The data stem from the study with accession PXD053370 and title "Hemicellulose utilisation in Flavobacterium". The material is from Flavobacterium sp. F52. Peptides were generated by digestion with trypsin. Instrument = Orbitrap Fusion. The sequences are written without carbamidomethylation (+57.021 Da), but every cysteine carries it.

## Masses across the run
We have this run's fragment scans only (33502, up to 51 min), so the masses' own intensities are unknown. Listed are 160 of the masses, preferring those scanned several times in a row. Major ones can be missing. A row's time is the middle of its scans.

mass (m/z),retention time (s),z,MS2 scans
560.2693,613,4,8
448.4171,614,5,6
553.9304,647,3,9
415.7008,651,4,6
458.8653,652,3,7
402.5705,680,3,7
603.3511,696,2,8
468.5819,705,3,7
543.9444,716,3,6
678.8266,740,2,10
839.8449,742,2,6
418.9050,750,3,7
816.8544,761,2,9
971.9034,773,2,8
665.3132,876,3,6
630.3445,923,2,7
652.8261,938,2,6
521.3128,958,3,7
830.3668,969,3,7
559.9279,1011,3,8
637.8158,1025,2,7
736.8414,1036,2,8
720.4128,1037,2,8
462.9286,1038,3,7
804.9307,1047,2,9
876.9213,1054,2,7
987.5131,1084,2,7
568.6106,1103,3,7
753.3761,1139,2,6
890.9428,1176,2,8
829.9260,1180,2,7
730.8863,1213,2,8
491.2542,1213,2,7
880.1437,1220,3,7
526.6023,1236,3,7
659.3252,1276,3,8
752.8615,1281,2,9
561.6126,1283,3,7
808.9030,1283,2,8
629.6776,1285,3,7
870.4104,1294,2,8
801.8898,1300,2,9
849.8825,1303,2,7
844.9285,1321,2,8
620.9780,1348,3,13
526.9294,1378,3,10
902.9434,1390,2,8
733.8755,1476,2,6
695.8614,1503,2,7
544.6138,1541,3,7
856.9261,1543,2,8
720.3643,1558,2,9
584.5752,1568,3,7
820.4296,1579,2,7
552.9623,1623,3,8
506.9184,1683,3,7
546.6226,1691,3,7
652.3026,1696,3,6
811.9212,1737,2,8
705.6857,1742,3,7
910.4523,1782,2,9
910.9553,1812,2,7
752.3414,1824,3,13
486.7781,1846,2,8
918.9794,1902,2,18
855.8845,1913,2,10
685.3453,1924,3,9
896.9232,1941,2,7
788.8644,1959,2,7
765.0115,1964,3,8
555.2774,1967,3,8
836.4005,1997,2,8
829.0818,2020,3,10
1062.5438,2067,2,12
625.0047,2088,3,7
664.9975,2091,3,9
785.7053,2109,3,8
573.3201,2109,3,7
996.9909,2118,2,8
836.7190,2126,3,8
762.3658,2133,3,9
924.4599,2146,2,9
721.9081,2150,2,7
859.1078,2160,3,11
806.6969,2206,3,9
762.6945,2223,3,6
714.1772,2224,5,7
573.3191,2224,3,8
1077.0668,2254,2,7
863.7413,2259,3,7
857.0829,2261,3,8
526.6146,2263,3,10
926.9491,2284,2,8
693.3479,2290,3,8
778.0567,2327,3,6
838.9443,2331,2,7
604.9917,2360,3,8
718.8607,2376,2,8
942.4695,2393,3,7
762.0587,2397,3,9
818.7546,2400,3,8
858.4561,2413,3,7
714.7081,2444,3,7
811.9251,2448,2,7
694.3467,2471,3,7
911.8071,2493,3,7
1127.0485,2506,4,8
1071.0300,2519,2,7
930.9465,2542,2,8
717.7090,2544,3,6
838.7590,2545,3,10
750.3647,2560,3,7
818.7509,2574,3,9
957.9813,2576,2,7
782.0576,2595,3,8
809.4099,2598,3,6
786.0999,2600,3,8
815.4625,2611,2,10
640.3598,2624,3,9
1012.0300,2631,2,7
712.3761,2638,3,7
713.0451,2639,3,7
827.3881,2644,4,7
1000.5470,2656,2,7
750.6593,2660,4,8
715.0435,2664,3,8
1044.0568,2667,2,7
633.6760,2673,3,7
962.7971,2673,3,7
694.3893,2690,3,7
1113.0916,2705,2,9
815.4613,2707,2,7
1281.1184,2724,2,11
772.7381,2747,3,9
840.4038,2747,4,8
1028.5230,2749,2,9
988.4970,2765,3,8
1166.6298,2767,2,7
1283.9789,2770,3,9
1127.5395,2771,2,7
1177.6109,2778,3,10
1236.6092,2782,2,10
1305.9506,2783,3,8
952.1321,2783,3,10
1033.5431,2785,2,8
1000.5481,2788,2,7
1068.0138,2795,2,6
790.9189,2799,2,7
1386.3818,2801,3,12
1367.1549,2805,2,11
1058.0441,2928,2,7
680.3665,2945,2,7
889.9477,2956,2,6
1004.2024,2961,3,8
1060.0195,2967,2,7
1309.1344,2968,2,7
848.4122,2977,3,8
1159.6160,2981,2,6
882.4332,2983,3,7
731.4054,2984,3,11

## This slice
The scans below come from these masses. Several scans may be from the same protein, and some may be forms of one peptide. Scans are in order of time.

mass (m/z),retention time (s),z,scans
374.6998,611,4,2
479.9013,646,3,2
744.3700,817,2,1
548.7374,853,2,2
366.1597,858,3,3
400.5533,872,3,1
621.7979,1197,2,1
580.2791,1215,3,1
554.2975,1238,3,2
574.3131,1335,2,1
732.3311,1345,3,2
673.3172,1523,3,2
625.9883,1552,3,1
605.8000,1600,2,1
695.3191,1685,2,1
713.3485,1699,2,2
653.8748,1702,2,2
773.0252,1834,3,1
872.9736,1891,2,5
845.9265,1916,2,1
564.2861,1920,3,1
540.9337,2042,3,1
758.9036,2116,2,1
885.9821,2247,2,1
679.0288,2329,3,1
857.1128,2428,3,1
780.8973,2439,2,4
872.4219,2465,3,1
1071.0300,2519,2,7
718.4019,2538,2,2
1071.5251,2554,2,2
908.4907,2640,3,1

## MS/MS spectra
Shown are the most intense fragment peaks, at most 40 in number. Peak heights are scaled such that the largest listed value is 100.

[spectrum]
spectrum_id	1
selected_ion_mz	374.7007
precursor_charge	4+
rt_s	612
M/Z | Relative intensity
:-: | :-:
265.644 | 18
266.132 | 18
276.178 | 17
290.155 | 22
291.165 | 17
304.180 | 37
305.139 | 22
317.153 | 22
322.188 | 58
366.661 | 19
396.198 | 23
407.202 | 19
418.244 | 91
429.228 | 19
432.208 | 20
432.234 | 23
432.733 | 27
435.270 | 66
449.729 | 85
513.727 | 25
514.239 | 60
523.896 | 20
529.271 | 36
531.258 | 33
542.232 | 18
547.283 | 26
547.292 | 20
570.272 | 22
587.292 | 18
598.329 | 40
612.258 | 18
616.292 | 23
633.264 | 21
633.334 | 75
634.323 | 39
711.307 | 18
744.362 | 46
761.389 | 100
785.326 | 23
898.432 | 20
Annotation:
- y3, 418.244
- y5, 633.334
- y6, 761.389
- y7, 898.432
- y7++, 449.729
- y8++, 531.258
- b3, 322.188
- b4, 435.270
- b5, 598.329
- b7++, 432.234
- y4-NH3, 529.271
- y6-NH3, 744.362
- b3-H2O, 304.180
Interpretation: HAILYHQSQKDR [0.99]

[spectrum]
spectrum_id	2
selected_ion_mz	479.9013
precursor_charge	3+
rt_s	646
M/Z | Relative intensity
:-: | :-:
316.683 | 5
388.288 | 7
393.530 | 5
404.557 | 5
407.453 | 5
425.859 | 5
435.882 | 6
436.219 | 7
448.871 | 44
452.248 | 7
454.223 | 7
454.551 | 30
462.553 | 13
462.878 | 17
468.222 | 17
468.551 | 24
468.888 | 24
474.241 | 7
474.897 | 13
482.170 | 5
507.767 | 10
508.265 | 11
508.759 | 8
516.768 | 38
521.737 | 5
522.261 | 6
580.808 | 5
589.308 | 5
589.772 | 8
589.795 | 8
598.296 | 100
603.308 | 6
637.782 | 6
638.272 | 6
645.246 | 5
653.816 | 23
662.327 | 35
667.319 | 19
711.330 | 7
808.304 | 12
Annotation:
- y3, 388.288
- y5++, 316.683
- y7++, 452.248
- y8++, 516.768
- y9++, 598.296
- y10++, 662.327
- y8-H2O++, 507.767
- y9-NH3++, 589.795
- y10-NH3++, 653.816
- b10-NH3++, 637.782
- y8-H2O++ isotope, 508.265
Interpretation: NQYERDDEIKK [0.99]

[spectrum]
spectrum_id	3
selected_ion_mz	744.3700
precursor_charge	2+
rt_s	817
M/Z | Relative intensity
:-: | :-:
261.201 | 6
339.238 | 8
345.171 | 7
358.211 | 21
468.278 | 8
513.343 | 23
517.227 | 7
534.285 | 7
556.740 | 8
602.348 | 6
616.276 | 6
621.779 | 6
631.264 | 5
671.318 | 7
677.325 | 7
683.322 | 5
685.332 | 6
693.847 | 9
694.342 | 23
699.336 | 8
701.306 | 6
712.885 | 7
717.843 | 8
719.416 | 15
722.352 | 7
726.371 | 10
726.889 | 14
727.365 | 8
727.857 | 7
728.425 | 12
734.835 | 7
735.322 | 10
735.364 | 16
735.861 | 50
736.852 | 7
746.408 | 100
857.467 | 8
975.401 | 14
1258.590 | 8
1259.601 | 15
Annotation:
- y5, 513.343
- y7, 728.425
- y8, 857.467
- y12, 1258.590
- y13++, 693.847
- b3, 345.171
- b6, 631.264
- b9, 975.401
- b13++, 671.318
- y13-NH3++, 685.332
- precursor-H2O++, 735.364
- precursor-NH3++, 735.861
Interpretation: TKDGNDETNPGVLK [0.99]
From: 1-acyl-sn-glycerol-3-phosphate acyltransferase (SAMN02927916_0666, A0ABY0L8P9, Flavobacterium anhuiense)

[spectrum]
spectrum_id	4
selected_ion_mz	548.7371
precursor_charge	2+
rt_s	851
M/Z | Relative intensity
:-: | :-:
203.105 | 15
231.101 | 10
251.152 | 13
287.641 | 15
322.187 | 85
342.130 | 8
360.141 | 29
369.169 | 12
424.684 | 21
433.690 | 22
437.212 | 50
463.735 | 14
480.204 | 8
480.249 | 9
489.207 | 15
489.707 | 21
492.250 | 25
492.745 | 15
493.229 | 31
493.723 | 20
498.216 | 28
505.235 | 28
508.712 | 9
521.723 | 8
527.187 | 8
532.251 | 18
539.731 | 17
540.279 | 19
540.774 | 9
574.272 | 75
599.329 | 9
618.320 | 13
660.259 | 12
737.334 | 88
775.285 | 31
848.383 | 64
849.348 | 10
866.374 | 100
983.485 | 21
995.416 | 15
Annotation:
- y2, 322.187
- y3, 437.212
- y4, 574.272
- y4++, 287.641
- y5, 737.334
- y5++, 369.169
- y6, 866.374
- y6++, 433.690
- y7, 995.416
- y7++, 498.216
- b2, 231.101
- b3, 360.141
- b5, 660.259
- b6, 775.285
- y6-NH3, 849.348
- y6-H2O++, 424.684
- y7-H2O++, 489.207
- y7-NH3++, 489.707
- b3-H2O, 342.130
- a2, 203.105
- precursor-H2O++, 539.731
Interpretation: TEEYHDFR [0.99]
From: sulfate adenylyltransferase (NU08_1103, A0A444W375, Flavobacterium anhuiense)

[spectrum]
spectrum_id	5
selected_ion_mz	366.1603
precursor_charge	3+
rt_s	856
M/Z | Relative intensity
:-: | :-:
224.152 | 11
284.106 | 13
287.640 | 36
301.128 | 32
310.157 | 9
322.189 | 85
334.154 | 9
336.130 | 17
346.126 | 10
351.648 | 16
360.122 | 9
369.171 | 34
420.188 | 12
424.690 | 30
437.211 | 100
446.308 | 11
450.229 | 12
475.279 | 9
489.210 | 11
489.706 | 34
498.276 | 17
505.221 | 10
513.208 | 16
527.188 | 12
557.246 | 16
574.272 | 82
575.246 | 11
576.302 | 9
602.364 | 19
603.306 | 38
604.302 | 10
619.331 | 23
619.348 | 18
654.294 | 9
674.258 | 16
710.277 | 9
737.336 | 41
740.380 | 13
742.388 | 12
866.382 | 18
The same neutral mass as scan 4, at another charge and at about the same time. Recurring here: scan 4's y2, y3, y4, y4++, y5, y5++ and y6.
Annotation:
- y2, 322.189
- y3, 437.211
- y4, 574.272
- y4++, 287.640
- y5, 737.336
- y5++, 369.171
- y6, 866.382
- y3-NH3, 420.188
- y4-NH3, 557.246
- y6-H2O++, 424.690
- y7-H2O++, 489.210
- y7-NH3++, 489.706
- internal YH, 301.128
Interpretation: TEEYHDFR [0.99]
From: sulfate adenylyltransferase (NU08_1103, A0A444W375, Flavobacterium anhuiense)

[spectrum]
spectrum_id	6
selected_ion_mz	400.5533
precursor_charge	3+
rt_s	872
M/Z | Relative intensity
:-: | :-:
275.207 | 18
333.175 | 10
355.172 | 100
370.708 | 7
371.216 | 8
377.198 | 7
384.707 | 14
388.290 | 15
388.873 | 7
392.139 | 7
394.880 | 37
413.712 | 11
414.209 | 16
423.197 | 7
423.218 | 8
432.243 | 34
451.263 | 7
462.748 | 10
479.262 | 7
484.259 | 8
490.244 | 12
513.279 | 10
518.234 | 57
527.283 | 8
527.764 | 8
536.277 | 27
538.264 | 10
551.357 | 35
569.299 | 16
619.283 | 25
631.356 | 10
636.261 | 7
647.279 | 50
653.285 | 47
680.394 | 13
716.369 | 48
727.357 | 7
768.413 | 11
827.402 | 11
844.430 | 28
Annotation:
- y3, 333.175
- y4, 432.243
- y5, 569.299
- y6, 716.369
- y7, 844.430
- y8++, 479.262
- y9++, 536.277
- b5, 631.356
- b6, 768.413
- b6++, 384.707
- b8++, 462.748
- b9++, 527.283
- y7-NH3, 827.402
- y7-H2O++, 413.712
- y7-NH3++, 414.209
- y9-NH3++, 527.764
- precursor-NH3+++, 394.880
- internal HVGE, 423.197
Interpretation: KNIQFHVGEK [0.99]

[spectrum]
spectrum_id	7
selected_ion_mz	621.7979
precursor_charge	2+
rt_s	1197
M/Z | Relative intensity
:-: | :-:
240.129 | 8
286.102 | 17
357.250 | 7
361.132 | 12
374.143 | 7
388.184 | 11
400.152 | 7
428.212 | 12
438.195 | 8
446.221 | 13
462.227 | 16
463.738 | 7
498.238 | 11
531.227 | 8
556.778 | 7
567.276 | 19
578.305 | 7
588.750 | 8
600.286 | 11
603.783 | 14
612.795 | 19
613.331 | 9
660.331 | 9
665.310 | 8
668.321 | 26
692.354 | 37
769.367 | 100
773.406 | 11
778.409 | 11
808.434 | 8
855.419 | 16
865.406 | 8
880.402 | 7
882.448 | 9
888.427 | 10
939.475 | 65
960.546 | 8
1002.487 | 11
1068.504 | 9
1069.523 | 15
Annotation:
- y5, 567.276
- y6, 668.321
- y7, 769.367
- y8, 882.448
- y9, 939.475
- y10, 1068.504
- b4, 361.132
- y4-H2O, 462.227
- b3-H2O, 286.102
- precursor-H2O++, 612.795
Interpretation: SSEGLTTSGFEK [0.99]
From: 1-acyl-sn-glycerol-3-phosphate acyltransferase (SAMN02927916_0666, A0ABY0L8P9, Flavobacterium anhuiense)

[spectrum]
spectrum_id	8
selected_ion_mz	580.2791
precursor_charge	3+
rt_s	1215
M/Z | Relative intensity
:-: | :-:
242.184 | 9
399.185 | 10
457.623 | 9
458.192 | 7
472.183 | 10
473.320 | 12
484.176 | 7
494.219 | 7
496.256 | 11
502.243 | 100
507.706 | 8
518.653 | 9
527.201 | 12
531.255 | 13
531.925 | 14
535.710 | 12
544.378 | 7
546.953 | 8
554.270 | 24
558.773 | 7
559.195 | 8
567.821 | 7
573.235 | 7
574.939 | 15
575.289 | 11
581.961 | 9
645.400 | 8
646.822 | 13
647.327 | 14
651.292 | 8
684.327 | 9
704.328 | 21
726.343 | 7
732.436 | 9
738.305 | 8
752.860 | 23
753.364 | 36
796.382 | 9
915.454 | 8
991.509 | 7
Annotation:
- y4, 473.320
- y6, 645.400
- y7, 732.436
- y10, 991.509
- y10++, 496.256
- y13++, 646.822
- y14++, 704.328
- y15++, 752.860
- y15+++, 502.243
- y16++, 796.382
- y16+++, 531.255
- internal PDSV, 399.185
- y13++ isotope, 647.327
- y15++ isotope, 753.364
Interpretation: FSPDSVN[Deamidated]GSDSTAGLKR [0.95]
From: Type I restriction enzyme endonuclease subunit (EJB19_06760, A0AA94F2I5, Flavobacterium columnare)

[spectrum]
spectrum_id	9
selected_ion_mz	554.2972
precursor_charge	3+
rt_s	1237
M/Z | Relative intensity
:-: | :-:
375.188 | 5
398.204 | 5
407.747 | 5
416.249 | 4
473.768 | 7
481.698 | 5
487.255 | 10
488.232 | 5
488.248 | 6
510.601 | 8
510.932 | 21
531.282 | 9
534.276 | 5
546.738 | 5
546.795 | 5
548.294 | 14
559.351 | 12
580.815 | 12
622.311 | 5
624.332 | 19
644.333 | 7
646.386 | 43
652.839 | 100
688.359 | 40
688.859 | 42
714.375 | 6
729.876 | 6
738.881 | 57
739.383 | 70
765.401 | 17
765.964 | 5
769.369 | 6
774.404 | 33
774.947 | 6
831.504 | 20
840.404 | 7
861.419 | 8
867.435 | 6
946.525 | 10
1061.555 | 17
Annotation:
- y5, 559.351
- y6, 646.386
- y8, 831.504
- y8++, 416.249
- y9, 946.525
- y9++, 473.768
- y10, 1061.555
- y10++, 531.282
- y11++, 580.815
- y12++, 624.332
- y13++, 652.839
- y14++, 688.359
- y15++, 738.881
- y16++, 774.404
- y8-NH3++, 407.747
- y13-NH3++, 644.333
- y15-H2O++, 729.876
- y16-H2O++, 765.401
- precursor-H2O+++, 548.294
- y14++ isotope, 688.859
- y15++ isotope, 739.383
Interpretation: IATAGSVDDGKSTLIGR [0.99]
From: sulfate adenylyltransferase (NU08_1103, A0A444W375, Flavobacterium anhuiense)

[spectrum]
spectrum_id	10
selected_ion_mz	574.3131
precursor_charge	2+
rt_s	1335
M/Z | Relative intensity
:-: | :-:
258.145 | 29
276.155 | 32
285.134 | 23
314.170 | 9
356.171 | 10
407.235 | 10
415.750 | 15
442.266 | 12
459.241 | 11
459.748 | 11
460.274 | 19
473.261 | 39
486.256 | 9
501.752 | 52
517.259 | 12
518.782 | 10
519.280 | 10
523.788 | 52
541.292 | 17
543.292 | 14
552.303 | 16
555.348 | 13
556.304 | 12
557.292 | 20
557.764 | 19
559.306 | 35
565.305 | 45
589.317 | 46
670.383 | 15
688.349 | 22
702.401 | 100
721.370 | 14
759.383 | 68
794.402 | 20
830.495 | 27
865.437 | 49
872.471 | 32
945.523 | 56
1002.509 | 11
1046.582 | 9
Annotation:
- y2, 276.155
- y4, 460.274
- y5, 589.317
- y6, 702.401
- y7, 830.495
- y7++, 415.750
- y8, 945.523
- y8++, 473.261
- y9++, 523.788
- b5, 559.306
- b6, 688.349
- b7, 759.383
- b8, 872.471
- y2-H2O, 258.145
- y4-H2O, 442.266
- y7-NH3++, 407.235
- b5-H2O, 541.292
- precursor-H2O++, 565.305
- internal IEA, 314.170
- internal DKIE, 486.256
Interpretation: TTDKIEAIEK [0.99]
From: sulfate adenylyltransferase (NU08_1103, A0A444W375, Flavobacterium anhuiense)

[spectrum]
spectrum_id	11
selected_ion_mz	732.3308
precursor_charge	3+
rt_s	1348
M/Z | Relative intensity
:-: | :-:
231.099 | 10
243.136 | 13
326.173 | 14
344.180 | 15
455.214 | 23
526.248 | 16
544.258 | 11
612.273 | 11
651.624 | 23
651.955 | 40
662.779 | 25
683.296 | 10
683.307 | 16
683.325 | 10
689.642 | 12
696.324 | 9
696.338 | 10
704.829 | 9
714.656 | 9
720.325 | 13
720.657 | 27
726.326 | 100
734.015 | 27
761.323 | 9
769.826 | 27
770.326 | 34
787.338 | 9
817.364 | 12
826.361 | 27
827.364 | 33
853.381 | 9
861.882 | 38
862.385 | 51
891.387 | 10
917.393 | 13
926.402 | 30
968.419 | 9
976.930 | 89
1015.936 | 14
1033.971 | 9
Annotation: nothing assigned
Interpretation: no reliable match

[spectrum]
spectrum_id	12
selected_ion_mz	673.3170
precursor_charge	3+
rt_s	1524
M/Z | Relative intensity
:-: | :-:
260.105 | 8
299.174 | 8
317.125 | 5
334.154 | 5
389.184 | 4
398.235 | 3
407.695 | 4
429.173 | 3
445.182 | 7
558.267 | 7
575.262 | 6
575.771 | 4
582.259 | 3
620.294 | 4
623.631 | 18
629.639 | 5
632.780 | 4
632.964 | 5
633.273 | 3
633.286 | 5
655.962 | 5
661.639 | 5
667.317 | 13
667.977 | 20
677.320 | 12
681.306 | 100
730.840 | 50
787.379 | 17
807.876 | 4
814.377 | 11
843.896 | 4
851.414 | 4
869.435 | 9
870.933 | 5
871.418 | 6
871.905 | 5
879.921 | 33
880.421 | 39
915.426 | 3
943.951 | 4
Annotation:
- y5, 620.294
- y6, 677.320
- y7, 814.377
- y7++, 407.695
- y8, 915.426
- y10++, 575.262
- y11++, 632.780
- y12++, 681.306
- y13++, 730.840
- y14++, 787.379
- y15++, 851.414
- y16++, 879.921
- y17++, 943.951
- y17+++, 629.639
- b2, 260.105
- b3, 317.125
- b4, 445.182
- b5, 558.267
- y16-NH3++, 871.418
- precursor-H2O+++, 667.317
- internal GQIV, 398.235
- y11++ isotope, 633.286
- y16++ isotope, 880.421
Interpretation: MQGQIVPDSFTHGTSEQR [0.99]

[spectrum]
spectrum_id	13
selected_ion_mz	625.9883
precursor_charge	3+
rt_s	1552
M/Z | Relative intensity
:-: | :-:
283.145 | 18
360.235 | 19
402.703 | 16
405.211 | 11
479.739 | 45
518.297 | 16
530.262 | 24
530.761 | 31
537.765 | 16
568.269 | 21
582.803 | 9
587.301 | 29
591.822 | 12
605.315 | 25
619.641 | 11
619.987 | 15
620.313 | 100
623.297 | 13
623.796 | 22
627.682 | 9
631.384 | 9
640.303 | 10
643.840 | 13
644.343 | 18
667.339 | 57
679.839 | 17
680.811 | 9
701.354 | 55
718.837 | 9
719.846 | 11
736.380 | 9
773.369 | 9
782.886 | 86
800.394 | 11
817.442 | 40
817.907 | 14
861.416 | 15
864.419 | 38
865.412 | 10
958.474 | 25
Annotation:
- y4, 568.269
- y5, 667.339
- y6++, 402.703
- y7, 861.416
- y8, 958.474
- y8++, 479.739
- y9++, 530.262
- y11++, 623.297
- y12++, 679.839
- y13++, 736.380
- y14++, 817.907
- b3, 405.211
- b4, 518.297
- b5, 631.384
- b7, 817.442
- b11++, 605.315
- precursor-H2O+++, 619.987
- precursor-NH3+++, 620.313
- y9++ isotope, 530.761
Interpretation: [Delta:H(2)C(2)]-KSYIIADTPGHVEYTR [0.55]; alternatively other [0.45]
From: sulfate adenylyltransferase (NU08_1103, A0A444W375, Flavobacterium anhuiense), if the peptide is right

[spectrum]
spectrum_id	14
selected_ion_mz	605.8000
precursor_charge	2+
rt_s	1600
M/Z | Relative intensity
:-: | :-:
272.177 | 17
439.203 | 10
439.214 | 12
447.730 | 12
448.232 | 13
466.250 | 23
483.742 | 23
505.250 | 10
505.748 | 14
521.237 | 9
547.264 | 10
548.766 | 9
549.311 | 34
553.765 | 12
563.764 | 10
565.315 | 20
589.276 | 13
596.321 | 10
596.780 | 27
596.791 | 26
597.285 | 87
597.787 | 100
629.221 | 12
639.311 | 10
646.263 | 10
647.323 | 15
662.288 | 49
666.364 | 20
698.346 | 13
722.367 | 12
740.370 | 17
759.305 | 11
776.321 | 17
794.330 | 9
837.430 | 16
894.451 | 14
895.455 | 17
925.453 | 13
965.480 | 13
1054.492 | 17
Annotation:
- y4, 549.311
- y8, 925.453
- y9, 1054.492
- b5, 547.264
- b6, 662.288
- b7, 776.321
- y5-NH3, 647.323
- b7-NH3, 759.305
- precursor-H2O++, 596.791
- precursor-NH3++, 597.285
- precursor-NH3++ isotope, 597.787
Interpretation: REGFGDNLFR [0.99]
From: 3-isopropylmalate dehydratase (SAMN02927916_0628, A0ABY0L8E2, Flavobacterium anhuiense)

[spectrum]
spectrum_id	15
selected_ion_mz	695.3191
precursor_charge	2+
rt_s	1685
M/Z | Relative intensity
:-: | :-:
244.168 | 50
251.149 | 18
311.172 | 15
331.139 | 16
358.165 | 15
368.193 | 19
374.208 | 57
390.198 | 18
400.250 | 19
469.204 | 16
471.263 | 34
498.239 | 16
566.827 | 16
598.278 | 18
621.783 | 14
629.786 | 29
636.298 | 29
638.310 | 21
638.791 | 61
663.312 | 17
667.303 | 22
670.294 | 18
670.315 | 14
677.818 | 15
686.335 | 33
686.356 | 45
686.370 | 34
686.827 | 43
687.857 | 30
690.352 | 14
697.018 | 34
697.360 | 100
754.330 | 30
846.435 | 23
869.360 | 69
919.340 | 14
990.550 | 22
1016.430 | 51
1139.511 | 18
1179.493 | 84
Annotation:
- y3, 390.198
- y5, 667.303
- y6, 754.330
- y7, 869.360
- y8, 1016.430
- y9, 1179.493
- b3, 374.208
- b5, 636.298
Interpretation: PLYFDSYNENK [0.99]
From: sulfate adenylyltransferase (NU08_1103, A0A444W375, Flavobacterium anhuiense)

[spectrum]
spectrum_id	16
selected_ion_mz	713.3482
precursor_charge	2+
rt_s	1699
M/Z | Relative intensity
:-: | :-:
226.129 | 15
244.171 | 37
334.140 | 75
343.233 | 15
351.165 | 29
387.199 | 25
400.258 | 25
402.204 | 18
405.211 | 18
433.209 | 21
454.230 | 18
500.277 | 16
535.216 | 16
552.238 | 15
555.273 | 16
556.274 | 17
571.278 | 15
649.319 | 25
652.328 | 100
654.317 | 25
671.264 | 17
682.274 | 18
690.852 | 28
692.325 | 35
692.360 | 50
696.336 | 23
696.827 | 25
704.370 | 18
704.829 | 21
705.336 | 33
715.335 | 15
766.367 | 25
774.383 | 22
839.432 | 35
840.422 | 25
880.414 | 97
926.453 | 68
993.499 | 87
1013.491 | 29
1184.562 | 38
Annotation:
- y4, 454.230
- y5, 555.273
- y6, 652.328
- y7, 766.367
- y8, 880.414
- y9, 993.499
- b3, 334.140
- b4, 433.209
- b7, 774.383
- a4, 405.211
- precursor-NH3++, 704.829
- precursor-NH3++ isotope, 705.336
Interpretation: ADFVLNNPTYSGK [0.90]
From: 3-isopropylmalate dehydratase (SAMN02927916_0628, A0ABY0L8E2, Flavobacterium anhuiense)
Probably co-isolated: ELGNSSFYEGVPK [z=2] - y3 343.233, y4 400.258, y6 692.360, y7 839.432, y9 1013.491, y11 1184.562

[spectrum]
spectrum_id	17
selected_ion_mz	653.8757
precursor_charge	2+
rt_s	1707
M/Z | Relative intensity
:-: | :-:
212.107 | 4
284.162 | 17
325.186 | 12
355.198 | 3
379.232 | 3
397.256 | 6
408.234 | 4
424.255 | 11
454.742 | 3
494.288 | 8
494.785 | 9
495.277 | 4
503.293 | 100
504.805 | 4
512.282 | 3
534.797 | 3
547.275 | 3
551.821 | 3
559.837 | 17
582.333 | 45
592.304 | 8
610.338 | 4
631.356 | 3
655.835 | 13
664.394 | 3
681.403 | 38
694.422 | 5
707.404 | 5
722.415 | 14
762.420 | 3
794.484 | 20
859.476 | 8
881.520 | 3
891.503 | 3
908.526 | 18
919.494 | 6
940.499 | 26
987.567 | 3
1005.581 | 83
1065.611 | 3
Annotation:
- y3, 397.256
- y5, 582.333
- y6, 681.403
- y7, 794.484
- y8, 908.526
- y9, 1005.581
- y9++, 503.293
- y10++, 559.837
- y8-NH3, 891.503
- y9-NH3++, 494.785
- b3-H2O, 284.162
- b7-H2O, 707.404
- internal IPN, 325.186
- internal PNLV, 424.255
Interpretation: STIPNLVGQIHK [0.99]

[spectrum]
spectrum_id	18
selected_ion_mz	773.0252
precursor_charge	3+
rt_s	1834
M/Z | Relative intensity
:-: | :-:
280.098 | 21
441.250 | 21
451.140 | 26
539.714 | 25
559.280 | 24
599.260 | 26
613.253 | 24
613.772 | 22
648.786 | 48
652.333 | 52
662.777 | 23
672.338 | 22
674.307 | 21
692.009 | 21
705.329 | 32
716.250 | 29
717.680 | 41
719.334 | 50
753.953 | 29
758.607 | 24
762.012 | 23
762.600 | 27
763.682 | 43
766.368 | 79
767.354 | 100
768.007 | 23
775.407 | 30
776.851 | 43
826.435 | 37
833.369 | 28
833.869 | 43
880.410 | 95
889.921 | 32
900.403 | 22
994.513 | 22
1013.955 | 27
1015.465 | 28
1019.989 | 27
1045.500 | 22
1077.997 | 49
Relative to scan 16, the neutral mass is about 891.37 Da heavier. Shared peaks include that scan's y6, y7 and y8.
Annotation:
- y6, 652.333
- y7, 766.368
- y8, 880.410
- y19++, 1019.989
- b4, 451.140
- b10++, 539.714
- b11++, 613.253
- b12++, 662.777
- b13++, 719.334
- b15++, 833.369
- b18++, 1013.955
- precursor-NH3+++, 767.354
- internal PKADF, 559.280
- b15++ isotope, 833.869
Interpretation: YN[Deamidated]GDDTPKADFVLNNPTYSGK [0.85]; alternatively other [0.15]
From: 3-isopropylmalate dehydratase (SAMN02927916_0628, A0ABY0L8E2, Flavobacterium anhuiense)

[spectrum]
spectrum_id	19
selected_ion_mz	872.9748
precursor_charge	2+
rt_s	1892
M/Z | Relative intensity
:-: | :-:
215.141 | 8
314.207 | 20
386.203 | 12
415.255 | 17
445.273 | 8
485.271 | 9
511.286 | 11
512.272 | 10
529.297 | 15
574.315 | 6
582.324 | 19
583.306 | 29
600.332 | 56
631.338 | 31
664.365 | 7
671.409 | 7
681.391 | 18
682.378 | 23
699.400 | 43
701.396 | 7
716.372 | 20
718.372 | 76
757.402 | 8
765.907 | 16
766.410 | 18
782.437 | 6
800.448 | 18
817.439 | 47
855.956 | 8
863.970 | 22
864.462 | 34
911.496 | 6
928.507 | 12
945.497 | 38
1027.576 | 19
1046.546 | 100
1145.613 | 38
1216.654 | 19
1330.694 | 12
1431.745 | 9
Annotation:
- y4, 445.273
- y5, 574.315
- y6, 631.338
- y7, 718.372
- y8, 817.439
- y9, 945.497
- y10, 1046.546
- y11, 1145.613
- y12, 1216.654
- y13, 1330.694
- y14, 1431.745
- y14++, 716.372
- y15++, 765.907
- b2, 215.141
- b3, 314.207
- b4, 415.255
- b5, 529.297
- b6, 600.332
- b7, 699.400
- b8, 800.448
- b9, 928.507
- b10, 1027.576
- y15-NH3++, 757.402
- b5-H2O, 511.286
- b5-NH3, 512.272
- b6-H2O, 582.324
- b6-NH3, 583.306
- b7-H2O, 681.391
- b7-NH3, 682.378
- b8-H2O, 782.437
- a7, 671.409
- precursor-H2O++, 863.970
- precursor-NH3++, 864.462
- internal VTNA, 386.203
- y15++ isotope, 766.410
Interpretation: TLVTNAVTQVSGENLAK [0.99]

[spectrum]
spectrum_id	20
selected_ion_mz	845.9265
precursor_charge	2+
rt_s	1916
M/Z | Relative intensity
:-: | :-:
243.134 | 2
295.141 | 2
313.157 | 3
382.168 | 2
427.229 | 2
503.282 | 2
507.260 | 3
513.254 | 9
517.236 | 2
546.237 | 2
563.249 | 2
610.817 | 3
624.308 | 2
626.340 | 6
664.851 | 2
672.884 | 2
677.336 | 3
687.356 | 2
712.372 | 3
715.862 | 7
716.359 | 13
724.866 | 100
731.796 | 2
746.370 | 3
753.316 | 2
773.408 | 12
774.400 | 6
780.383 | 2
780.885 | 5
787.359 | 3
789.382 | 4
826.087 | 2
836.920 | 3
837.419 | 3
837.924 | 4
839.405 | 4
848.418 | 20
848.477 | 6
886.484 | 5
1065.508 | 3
Annotation:
- y4, 513.254
- y5, 626.340
- y6, 773.408
- y7, 886.484
- y12++, 724.866
- y13++, 789.382
- b2, 243.134
- b9, 1065.508
- y10-NH3++, 610.817
- y12-H2O++, 715.862
- y12-NH3++, 716.359
- y13-H2O++, 780.383
- y13-NH3++, 780.885
- b6-H2O, 624.308
- b7-H2O, 787.359
- precursor-H2O++, 836.920
- precursor-NH3++, 837.419
- internal PNTSY, 563.249
- precursor-NH3++ isotope, 837.924
Interpretation: LEPNTSYLFISNHR [0.90]
From: 1-acyl-sn-glycerol-3-phosphate acyltransferase (SAMN02927916_0666, A0ABY0L8P9, Flavobacterium anhuiense)

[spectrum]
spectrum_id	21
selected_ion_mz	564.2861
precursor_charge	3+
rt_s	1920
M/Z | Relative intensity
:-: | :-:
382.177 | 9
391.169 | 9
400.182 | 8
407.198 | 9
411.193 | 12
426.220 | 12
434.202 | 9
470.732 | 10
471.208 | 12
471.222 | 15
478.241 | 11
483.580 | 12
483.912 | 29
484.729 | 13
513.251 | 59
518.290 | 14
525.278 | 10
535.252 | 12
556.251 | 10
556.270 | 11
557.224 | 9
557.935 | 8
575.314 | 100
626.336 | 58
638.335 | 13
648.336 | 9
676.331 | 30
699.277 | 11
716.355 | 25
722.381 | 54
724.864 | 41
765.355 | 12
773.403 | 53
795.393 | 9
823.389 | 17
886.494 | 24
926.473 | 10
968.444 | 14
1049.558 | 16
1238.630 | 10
The same neutral mass as scan 20, in a different charge state and at about the same time. Shared peaks include that scan's y4, y5, y6, y7 and y12++.
Annotation:
- y3, 426.220
- y4, 513.251
- y5, 626.336
- y6, 773.403
- y7, 886.494
- y8, 1049.558
- y8++, 525.278
- y11++, 676.331
- y12++, 724.864
- y12+++, 483.580
- y12-NH3++, 716.355
- internal PNTS, 400.182
Interpretation: LEPNTSYLFISNHR [0.99]
From: 1-acyl-sn-glycerol-3-phosphate acyltransferase (SAMN02927916_0666, A0ABY0L8P9, Flavobacterium anhuiense)

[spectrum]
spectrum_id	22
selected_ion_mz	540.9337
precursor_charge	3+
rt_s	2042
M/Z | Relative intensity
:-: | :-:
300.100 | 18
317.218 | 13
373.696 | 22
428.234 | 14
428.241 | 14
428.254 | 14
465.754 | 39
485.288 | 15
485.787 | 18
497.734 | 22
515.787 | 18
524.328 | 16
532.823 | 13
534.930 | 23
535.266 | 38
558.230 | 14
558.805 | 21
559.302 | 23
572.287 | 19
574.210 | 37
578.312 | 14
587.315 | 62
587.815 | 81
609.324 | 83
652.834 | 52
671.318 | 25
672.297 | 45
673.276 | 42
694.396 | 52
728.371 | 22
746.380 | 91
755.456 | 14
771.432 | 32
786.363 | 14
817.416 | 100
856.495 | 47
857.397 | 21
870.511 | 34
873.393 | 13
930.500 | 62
Annotation:
- y3, 317.218
- y5, 609.324
- y6, 746.380
- y6++, 373.696
- y7, 817.416
- y8, 930.500
- y8++, 465.754
- y10++, 558.805
- y11++, 587.315
- y12++, 652.834
- y4-H2O, 428.254
- y6-H2O, 728.371
- y11-H2O++, 578.312
- b3-NH3, 300.100
- b6-H2O, 574.210
- b7-H2O, 673.276
- b8-H2O, 786.363
- b9-H2O, 857.397
- b10-H2O++, 497.734
- b13-H2O++, 672.297
- precursor-H2O+++, 534.930
- precursor-H2O+++ isotope, 535.266
- y10++ isotope, 559.302
- y11++ isotope, 587.815
Interpretation: QGMMGSVLAHYEGIK [0.99]

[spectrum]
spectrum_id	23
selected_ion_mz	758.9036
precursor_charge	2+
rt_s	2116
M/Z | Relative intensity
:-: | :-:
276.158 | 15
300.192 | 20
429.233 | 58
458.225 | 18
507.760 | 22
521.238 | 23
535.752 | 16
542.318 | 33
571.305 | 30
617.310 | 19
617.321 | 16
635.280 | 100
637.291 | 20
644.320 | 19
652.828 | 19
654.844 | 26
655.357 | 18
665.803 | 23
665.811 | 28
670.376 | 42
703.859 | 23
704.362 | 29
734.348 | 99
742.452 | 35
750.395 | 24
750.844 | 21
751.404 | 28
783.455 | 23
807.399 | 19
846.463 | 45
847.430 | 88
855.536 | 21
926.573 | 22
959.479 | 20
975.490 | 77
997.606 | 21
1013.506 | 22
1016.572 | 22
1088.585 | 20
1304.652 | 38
Annotation:
- y2, 276.158
- y4, 521.238
- y5, 635.280
- y6, 734.348
- y7, 847.430
- y8, 975.490
- y9, 1088.585
- y11, 1304.652
- y11++, 652.828
- b3, 300.192
- b4, 429.233
- b5, 542.318
- b6, 670.376
- b7, 783.455
- y11-NH3++, 644.320
- precursor-NH3++, 750.395
- internal SELQ, 458.225
Interpretation: IVSELQLVNNMEK [0.99]
From: Peptide chain release factor 1 (prfA, A0A444VYB4, Flavobacterium anhuiense)

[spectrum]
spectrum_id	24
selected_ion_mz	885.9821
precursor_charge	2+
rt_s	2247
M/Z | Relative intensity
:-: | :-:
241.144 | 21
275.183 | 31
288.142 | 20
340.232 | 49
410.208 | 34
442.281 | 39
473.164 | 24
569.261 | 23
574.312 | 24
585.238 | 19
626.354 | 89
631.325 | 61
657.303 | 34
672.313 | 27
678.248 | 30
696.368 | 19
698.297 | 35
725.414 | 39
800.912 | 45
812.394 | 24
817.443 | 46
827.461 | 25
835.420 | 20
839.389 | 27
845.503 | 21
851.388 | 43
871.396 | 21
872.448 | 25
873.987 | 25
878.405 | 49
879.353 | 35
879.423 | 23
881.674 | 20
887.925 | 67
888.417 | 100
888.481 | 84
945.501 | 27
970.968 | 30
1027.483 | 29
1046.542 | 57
Annotation:
- y5, 574.312
- y8, 817.443
- y9, 945.501
- y10, 1046.542
- b6, 626.354
- b7, 725.414
Interpretation: [Delta:H(2)C(2)]-TLVTNAVTQVSGENLAK [0.35]; alternatively other [0.65]

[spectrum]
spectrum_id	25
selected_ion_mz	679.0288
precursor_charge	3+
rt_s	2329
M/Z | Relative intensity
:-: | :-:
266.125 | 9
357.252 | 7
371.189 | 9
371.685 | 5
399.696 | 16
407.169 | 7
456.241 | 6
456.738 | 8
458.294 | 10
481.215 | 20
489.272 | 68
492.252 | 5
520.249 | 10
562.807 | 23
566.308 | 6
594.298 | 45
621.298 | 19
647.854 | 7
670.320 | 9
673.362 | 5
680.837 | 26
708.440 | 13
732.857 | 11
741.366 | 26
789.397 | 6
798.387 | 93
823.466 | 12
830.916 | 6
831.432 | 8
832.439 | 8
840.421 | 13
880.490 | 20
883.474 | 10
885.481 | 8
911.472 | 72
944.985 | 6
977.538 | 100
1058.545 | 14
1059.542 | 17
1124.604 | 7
Annotation:
- y3, 357.252
- y4, 458.294
- y6, 708.440
- y7, 823.466
- y8, 880.490
- y9, 977.538
- y9++, 489.272
- y10, 1124.604
- y10++, 562.807
- y12++, 647.854
- y16++, 885.481
- b2, 266.125
- b4, 481.215
- b5, 594.298
- b6, 741.366
- b6++, 371.189
- b7, 798.387
- b7++, 399.696
- b8, 911.472
- b8++, 456.241
- b9, 1058.545
- b13++, 732.857
- b14++, 789.397
- b17++, 944.985
- b15-H2O++, 830.916
- a5, 566.308
- a8, 883.474
- precursor-NH3+++, 673.362
- internal PGDH, 407.169
- internal PGDHI, 520.249
- internal PGDHIT, 621.298
- b9 isotope, 1059.542
Interpretation: HQSQLFGLFPGDHITPLK [0.99]

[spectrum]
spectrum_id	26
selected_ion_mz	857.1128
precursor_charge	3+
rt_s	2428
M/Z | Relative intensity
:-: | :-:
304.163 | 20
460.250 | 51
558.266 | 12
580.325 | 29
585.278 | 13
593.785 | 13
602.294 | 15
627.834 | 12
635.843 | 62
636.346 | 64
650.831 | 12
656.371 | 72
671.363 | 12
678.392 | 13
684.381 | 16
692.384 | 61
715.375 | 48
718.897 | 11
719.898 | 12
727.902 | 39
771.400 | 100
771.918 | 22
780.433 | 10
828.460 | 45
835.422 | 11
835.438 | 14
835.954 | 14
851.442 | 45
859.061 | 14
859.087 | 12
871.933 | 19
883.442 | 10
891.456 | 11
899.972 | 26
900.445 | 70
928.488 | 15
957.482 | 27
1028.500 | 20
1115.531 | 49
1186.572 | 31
Annotation:
- y2, 304.163
- y4, 460.250
- y6, 656.371
- y7, 771.400
- y8, 900.445
- y9, 1028.500
- y10, 1115.531
- y10++, 558.266
- y11, 1186.572
- y11++, 593.785
- b5, 602.294
- b6, 715.375
- b7, 828.460
- b11++, 635.843
- b12++, 692.384
- b13++, 727.902
- b15++, 835.438
- b16++, 899.972
- b17++, 957.482
- b5-NH3, 585.278
- b13-H2O++, 718.897
- b16-NH3++, 891.456
- precursor-NH3+++, 851.442
- b11++ isotope, 636.346
Interpretation: KVNEMILSLNQLASQEDPVGVER [0.99]

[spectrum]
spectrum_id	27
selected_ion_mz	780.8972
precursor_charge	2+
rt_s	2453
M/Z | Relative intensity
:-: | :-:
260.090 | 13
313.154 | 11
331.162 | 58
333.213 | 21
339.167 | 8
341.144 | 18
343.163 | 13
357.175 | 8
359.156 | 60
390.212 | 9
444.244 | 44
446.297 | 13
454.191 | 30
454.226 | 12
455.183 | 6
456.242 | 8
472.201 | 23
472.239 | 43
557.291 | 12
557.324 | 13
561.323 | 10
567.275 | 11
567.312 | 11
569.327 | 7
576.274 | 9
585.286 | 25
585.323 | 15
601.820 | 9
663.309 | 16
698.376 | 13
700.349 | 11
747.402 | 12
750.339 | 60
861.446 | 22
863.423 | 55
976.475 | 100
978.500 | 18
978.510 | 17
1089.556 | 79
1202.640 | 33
Annotation:
- y3, 390.212
- y5, 576.274
- y6, 663.309
- y7, 750.339
- y8, 863.423
- b3, 357.175
- b4, 472.201
- b5, 585.286
- b6, 698.376
- b3-H2O, 339.167
- b4-H2O, 454.191
- b5-H2O, 567.275
- a5, 557.291
- internal LNDL, 456.242
Interpretation: ELNDLLLSSADGWK [0.99]
From: DUF4302 domain-containing protein (SAMN02927916_2060, A0ABY0LR07, Flavobacterium anhuiense)

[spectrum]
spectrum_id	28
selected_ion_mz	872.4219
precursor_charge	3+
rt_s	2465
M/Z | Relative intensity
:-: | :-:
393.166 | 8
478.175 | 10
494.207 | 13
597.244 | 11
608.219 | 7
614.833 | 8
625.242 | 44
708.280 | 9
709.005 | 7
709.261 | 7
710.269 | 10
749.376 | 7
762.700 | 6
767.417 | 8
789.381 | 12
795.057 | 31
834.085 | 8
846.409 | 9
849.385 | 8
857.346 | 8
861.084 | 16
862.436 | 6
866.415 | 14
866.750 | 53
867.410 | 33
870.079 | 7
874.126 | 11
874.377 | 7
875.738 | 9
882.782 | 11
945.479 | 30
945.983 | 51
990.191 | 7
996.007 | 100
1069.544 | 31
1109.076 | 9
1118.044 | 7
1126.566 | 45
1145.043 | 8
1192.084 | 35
Annotation:
- y15++, 945.479
- y16++, 996.007
- y17++, 1069.544
- y18++, 1126.566
- y19++, 1192.084
- y19+++, 795.057
- b4, 478.175
- b5, 625.242
- y18-NH3++, 1118.044
- b5-NH3, 608.219
- b6-H2O, 708.280
- b6-NH3, 709.261
- precursor-H2O+++, 866.415
- precursor-NH3+++, 866.750
- internal MNFT, 494.207
- y15++ isotope, 945.983
Interpretation: TMMNFTFPDVEDEVWKEQLKK [0.90]
From: 1-acyl-sn-glycerol-3-phosphate acyltransferase (SAMN02927916_0666, A0ABY0L8P9, Flavobacterium anhuiense)

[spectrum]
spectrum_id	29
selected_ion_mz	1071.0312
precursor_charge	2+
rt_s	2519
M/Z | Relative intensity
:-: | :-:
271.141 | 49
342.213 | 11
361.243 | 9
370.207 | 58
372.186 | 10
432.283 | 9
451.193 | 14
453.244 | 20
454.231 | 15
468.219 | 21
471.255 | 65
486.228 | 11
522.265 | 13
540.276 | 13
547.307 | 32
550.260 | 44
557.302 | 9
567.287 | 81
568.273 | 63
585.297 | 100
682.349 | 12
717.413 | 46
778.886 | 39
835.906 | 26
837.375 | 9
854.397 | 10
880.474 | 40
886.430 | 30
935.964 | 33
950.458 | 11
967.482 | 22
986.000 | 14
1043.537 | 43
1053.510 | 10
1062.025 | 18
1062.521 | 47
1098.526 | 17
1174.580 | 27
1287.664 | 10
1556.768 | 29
Annotation:
- y3, 361.243
- y4, 432.283
- y5, 547.307
- y7, 717.413
- y8, 880.474
- y9, 1043.537
- y10, 1174.580
- y11, 1287.664
- y14, 1556.768
- y14++, 778.886
- y15++, 835.906
- y16++, 886.430
- y17++, 935.964
- b3, 271.141
- b4, 370.207
- b5, 471.255
- b6, 585.297
- b7, 682.349
- b9, 854.397
- b10, 967.482
- b11, 1098.526
- b5-H2O, 453.244
- b5-NH3, 454.231
- b6-H2O, 567.287
- b6-NH3, 568.273
- b9-NH3, 837.375
- b10-NH3, 950.458
- a4, 342.213
- a6, 557.302
- precursor-H2O++, 1062.025
- precursor-NH3++, 1062.521
Interpretation: GNVVTNPGDLMYYGIDATIK [0.99]

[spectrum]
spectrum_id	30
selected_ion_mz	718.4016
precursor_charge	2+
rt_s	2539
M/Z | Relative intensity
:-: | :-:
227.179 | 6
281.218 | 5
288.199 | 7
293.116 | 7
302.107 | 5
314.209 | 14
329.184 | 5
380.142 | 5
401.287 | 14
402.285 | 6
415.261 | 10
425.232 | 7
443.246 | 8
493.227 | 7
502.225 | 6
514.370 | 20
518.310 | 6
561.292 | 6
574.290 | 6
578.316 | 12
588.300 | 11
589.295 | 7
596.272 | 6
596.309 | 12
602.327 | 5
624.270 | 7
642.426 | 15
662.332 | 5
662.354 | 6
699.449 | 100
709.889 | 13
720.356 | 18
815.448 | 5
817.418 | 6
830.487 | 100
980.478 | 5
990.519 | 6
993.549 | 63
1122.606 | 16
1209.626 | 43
Annotation:
- y2, 288.199
- y3, 401.287
- y4, 514.370
- y5, 642.426
- y6, 699.449
- y7, 830.487
- y8, 993.549
- y9, 1122.606
- y10, 1209.626
- b2, 227.179
- b3, 314.209
- b4, 443.246
- y10-H2O++, 596.309
- b4-H2O, 425.232
- b5-H2O, 588.300
- precursor-NH3++, 709.889
- internal SEY, 380.142
- internal LSEY, 493.227
Interpretation: LLSEYMGQLLLR [0.99]
From: 1-acyl-sn-glycerol-3-phosphate acyltransferase (SAMN02927916_0666, A0ABY0L8P9, Flavobacterium anhuiense)

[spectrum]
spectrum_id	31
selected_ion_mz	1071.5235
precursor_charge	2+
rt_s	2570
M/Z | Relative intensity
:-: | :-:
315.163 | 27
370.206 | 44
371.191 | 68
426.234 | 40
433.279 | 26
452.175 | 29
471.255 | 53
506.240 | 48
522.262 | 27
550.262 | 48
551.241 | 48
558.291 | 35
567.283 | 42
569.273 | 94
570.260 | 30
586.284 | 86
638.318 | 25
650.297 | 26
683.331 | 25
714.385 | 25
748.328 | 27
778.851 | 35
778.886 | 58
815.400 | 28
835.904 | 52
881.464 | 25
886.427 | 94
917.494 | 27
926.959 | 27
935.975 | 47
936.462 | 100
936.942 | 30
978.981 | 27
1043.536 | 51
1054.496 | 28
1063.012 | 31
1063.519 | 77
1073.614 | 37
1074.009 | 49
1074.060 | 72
Annotation: nothing assigned
Interpretation: no confident match

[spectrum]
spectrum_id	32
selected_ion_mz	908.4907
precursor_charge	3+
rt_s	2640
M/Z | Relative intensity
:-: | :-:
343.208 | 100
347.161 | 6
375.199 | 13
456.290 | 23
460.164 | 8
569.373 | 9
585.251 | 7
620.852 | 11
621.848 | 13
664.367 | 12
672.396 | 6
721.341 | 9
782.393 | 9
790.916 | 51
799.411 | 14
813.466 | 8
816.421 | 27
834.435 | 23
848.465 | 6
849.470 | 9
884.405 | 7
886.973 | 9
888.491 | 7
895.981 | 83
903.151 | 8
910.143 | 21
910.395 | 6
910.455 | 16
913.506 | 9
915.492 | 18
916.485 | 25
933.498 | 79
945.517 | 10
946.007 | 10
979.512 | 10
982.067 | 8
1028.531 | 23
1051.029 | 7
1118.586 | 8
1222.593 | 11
Annotation:
- y3, 343.208
- y4, 456.290
- y5, 569.373
- y8, 913.506
- y9, 1028.531
- y14++, 790.916
- y16++, 895.981
- y17++, 945.517
- y21++, 1118.586
- b3, 375.199
- b8, 834.435
- b9, 933.498
- y14-NH3++, 782.393
- y16-H2O++, 886.973
- b8-H2O, 816.421
- b9-H2O, 915.492
- internal DTDQ, 460.164
- internal PLPIEN, 664.367
Interpretation: FNILTSSAVPLPIENVDTDQIIPAR [0.90]
From: 3-isopropylmalate dehydratase (SAMN02927916_0628, A0ABY0L8E2, Flavobacterium anhuiense)

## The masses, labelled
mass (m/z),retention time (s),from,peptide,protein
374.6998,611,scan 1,HAILYHQSQKDR,-
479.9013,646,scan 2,NQYERDDEIKK,-
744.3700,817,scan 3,TKDGNDETNPGVLK,1-acyl-sn-glycerol-3-phosphate acyltransferase (A0ABY0L8P9)
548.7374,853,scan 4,TEEYHDFR,sulfate adenylyltransferase (A0A444W375)
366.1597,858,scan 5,TEEYHDFR,sulfate adenylyltransferase (A0A444W375)
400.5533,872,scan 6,KNIQFHVGEK,-
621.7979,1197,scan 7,SSEGLTTSGFEK,1-acyl-sn-glycerol-3-phosphate acyltransferase (A0ABY0L8P9)
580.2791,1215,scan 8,FSPDSVN[Deamidated]GSDSTAGLKR,Type I restriction enzyme endonuclease subunit (A0AA94F2I5)
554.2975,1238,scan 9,IATAGSVDDGKSTLIGR,sulfate adenylyltransferase (A0A444W375)
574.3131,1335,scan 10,TTDKIEAIEK,sulfate adenylyltransferase (A0A444W375)
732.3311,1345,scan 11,unknown,-
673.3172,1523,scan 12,MQGQIVPDSFTHGTSEQR,-
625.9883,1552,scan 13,[Delta:H(2)C(2)]-KSYIIADTPGHVEYTR (uncertain),"sulfate adenylyltransferase (A0A444W375), if the peptide is right"
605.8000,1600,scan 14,REGFGDNLFR,3-isopropylmalate dehydratase (A0ABY0L8E2)
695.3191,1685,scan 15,PLYFDSYNENK,sulfate adenylyltransferase (A0A444W375)
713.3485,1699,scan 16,ADFVLNNPTYSGK,3-isopropylmalate dehydratase (A0ABY0L8E2)
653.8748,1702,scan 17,STIPNLVGQIHK,-
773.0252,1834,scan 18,YN[Deamidated]GDDTPKADFVLNNPTYSGK,3-isopropylmalate dehydratase (A0ABY0L8E2)
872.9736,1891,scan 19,TLVTNAVTQVSGENLAK,-
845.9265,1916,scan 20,LEPNTSYLFISNHR,1-acyl-sn-glycerol-3-phosphate acyltransferase (A0ABY0L8P9)
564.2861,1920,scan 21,LEPNTSYLFISNHR,1-acyl-sn-glycerol-3-phosphate acyltransferase (A0ABY0L8P9)
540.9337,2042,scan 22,QGMMGSVLAHYEGIK,-
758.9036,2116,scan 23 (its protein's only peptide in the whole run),IVSELQLVNNMEK,prfA (rests on one peptide)
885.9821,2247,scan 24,[Delta:H(2)C(2)]-TLVTNAVTQVSGENLAK (only a guess),-
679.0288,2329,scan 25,HQSQLFGLFPGDHITPLK,-
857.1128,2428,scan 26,KVNEMILSLNQLASQEDPVGVER,-
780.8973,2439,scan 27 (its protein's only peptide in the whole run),ELNDLLLSSADGWK,DUF4302 domain-containing protein (A0ABY0LR07) (rests on one peptide)
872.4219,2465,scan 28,TMMNFTFPDVEDEVWKEQLKK,1-acyl-sn-glycerol-3-phosphate acyltransferase (A0ABY0L8P9)
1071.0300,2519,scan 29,GNVVTNPGDLMYYGIDATIK,-
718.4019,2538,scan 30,LLSEYMGQLLLR,1-acyl-sn-glycerol-3-phosphate acyltransferase (A0ABY0L8P9)
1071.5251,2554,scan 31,unknown,-
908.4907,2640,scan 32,FNILTSSAVPLPIENVDTDQIIPAR,3-isopropylmalate dehydratase (A0ABY0L8E2)

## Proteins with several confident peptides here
- Scans 3, 7, 20, 21, 28 and 30: 5 peptides of 1-acyl-sn-glycerol-3-phosphate acyltransferase (SAMN02927916_0666, A0ABY0L8P9, Flavobacterium anhuiense). These scans cover residues 30-50, 73-98, 160-171 and 185-198 of its 378 residues.
- Scans 4, 5, 9, 10 and 15: 4 peptides of sulfate adenylyltransferase (NU08_1103, A0A444W375, Flavobacterium anhuiense). These scans cover residues 6-22, 31-40, 233-240 and 382-392 of its 414 residues. Scan 13 may belong here too.
- Scans 14, 16, 18 and 32: 4 peptides of 3-isopropylmalate dehydratase (SAMN02927916_0628, A0ABY0L8E2, Flavobacterium anhuiense). These scans cover residues 6-30, 37-46 and 50-70 of its 198 residues.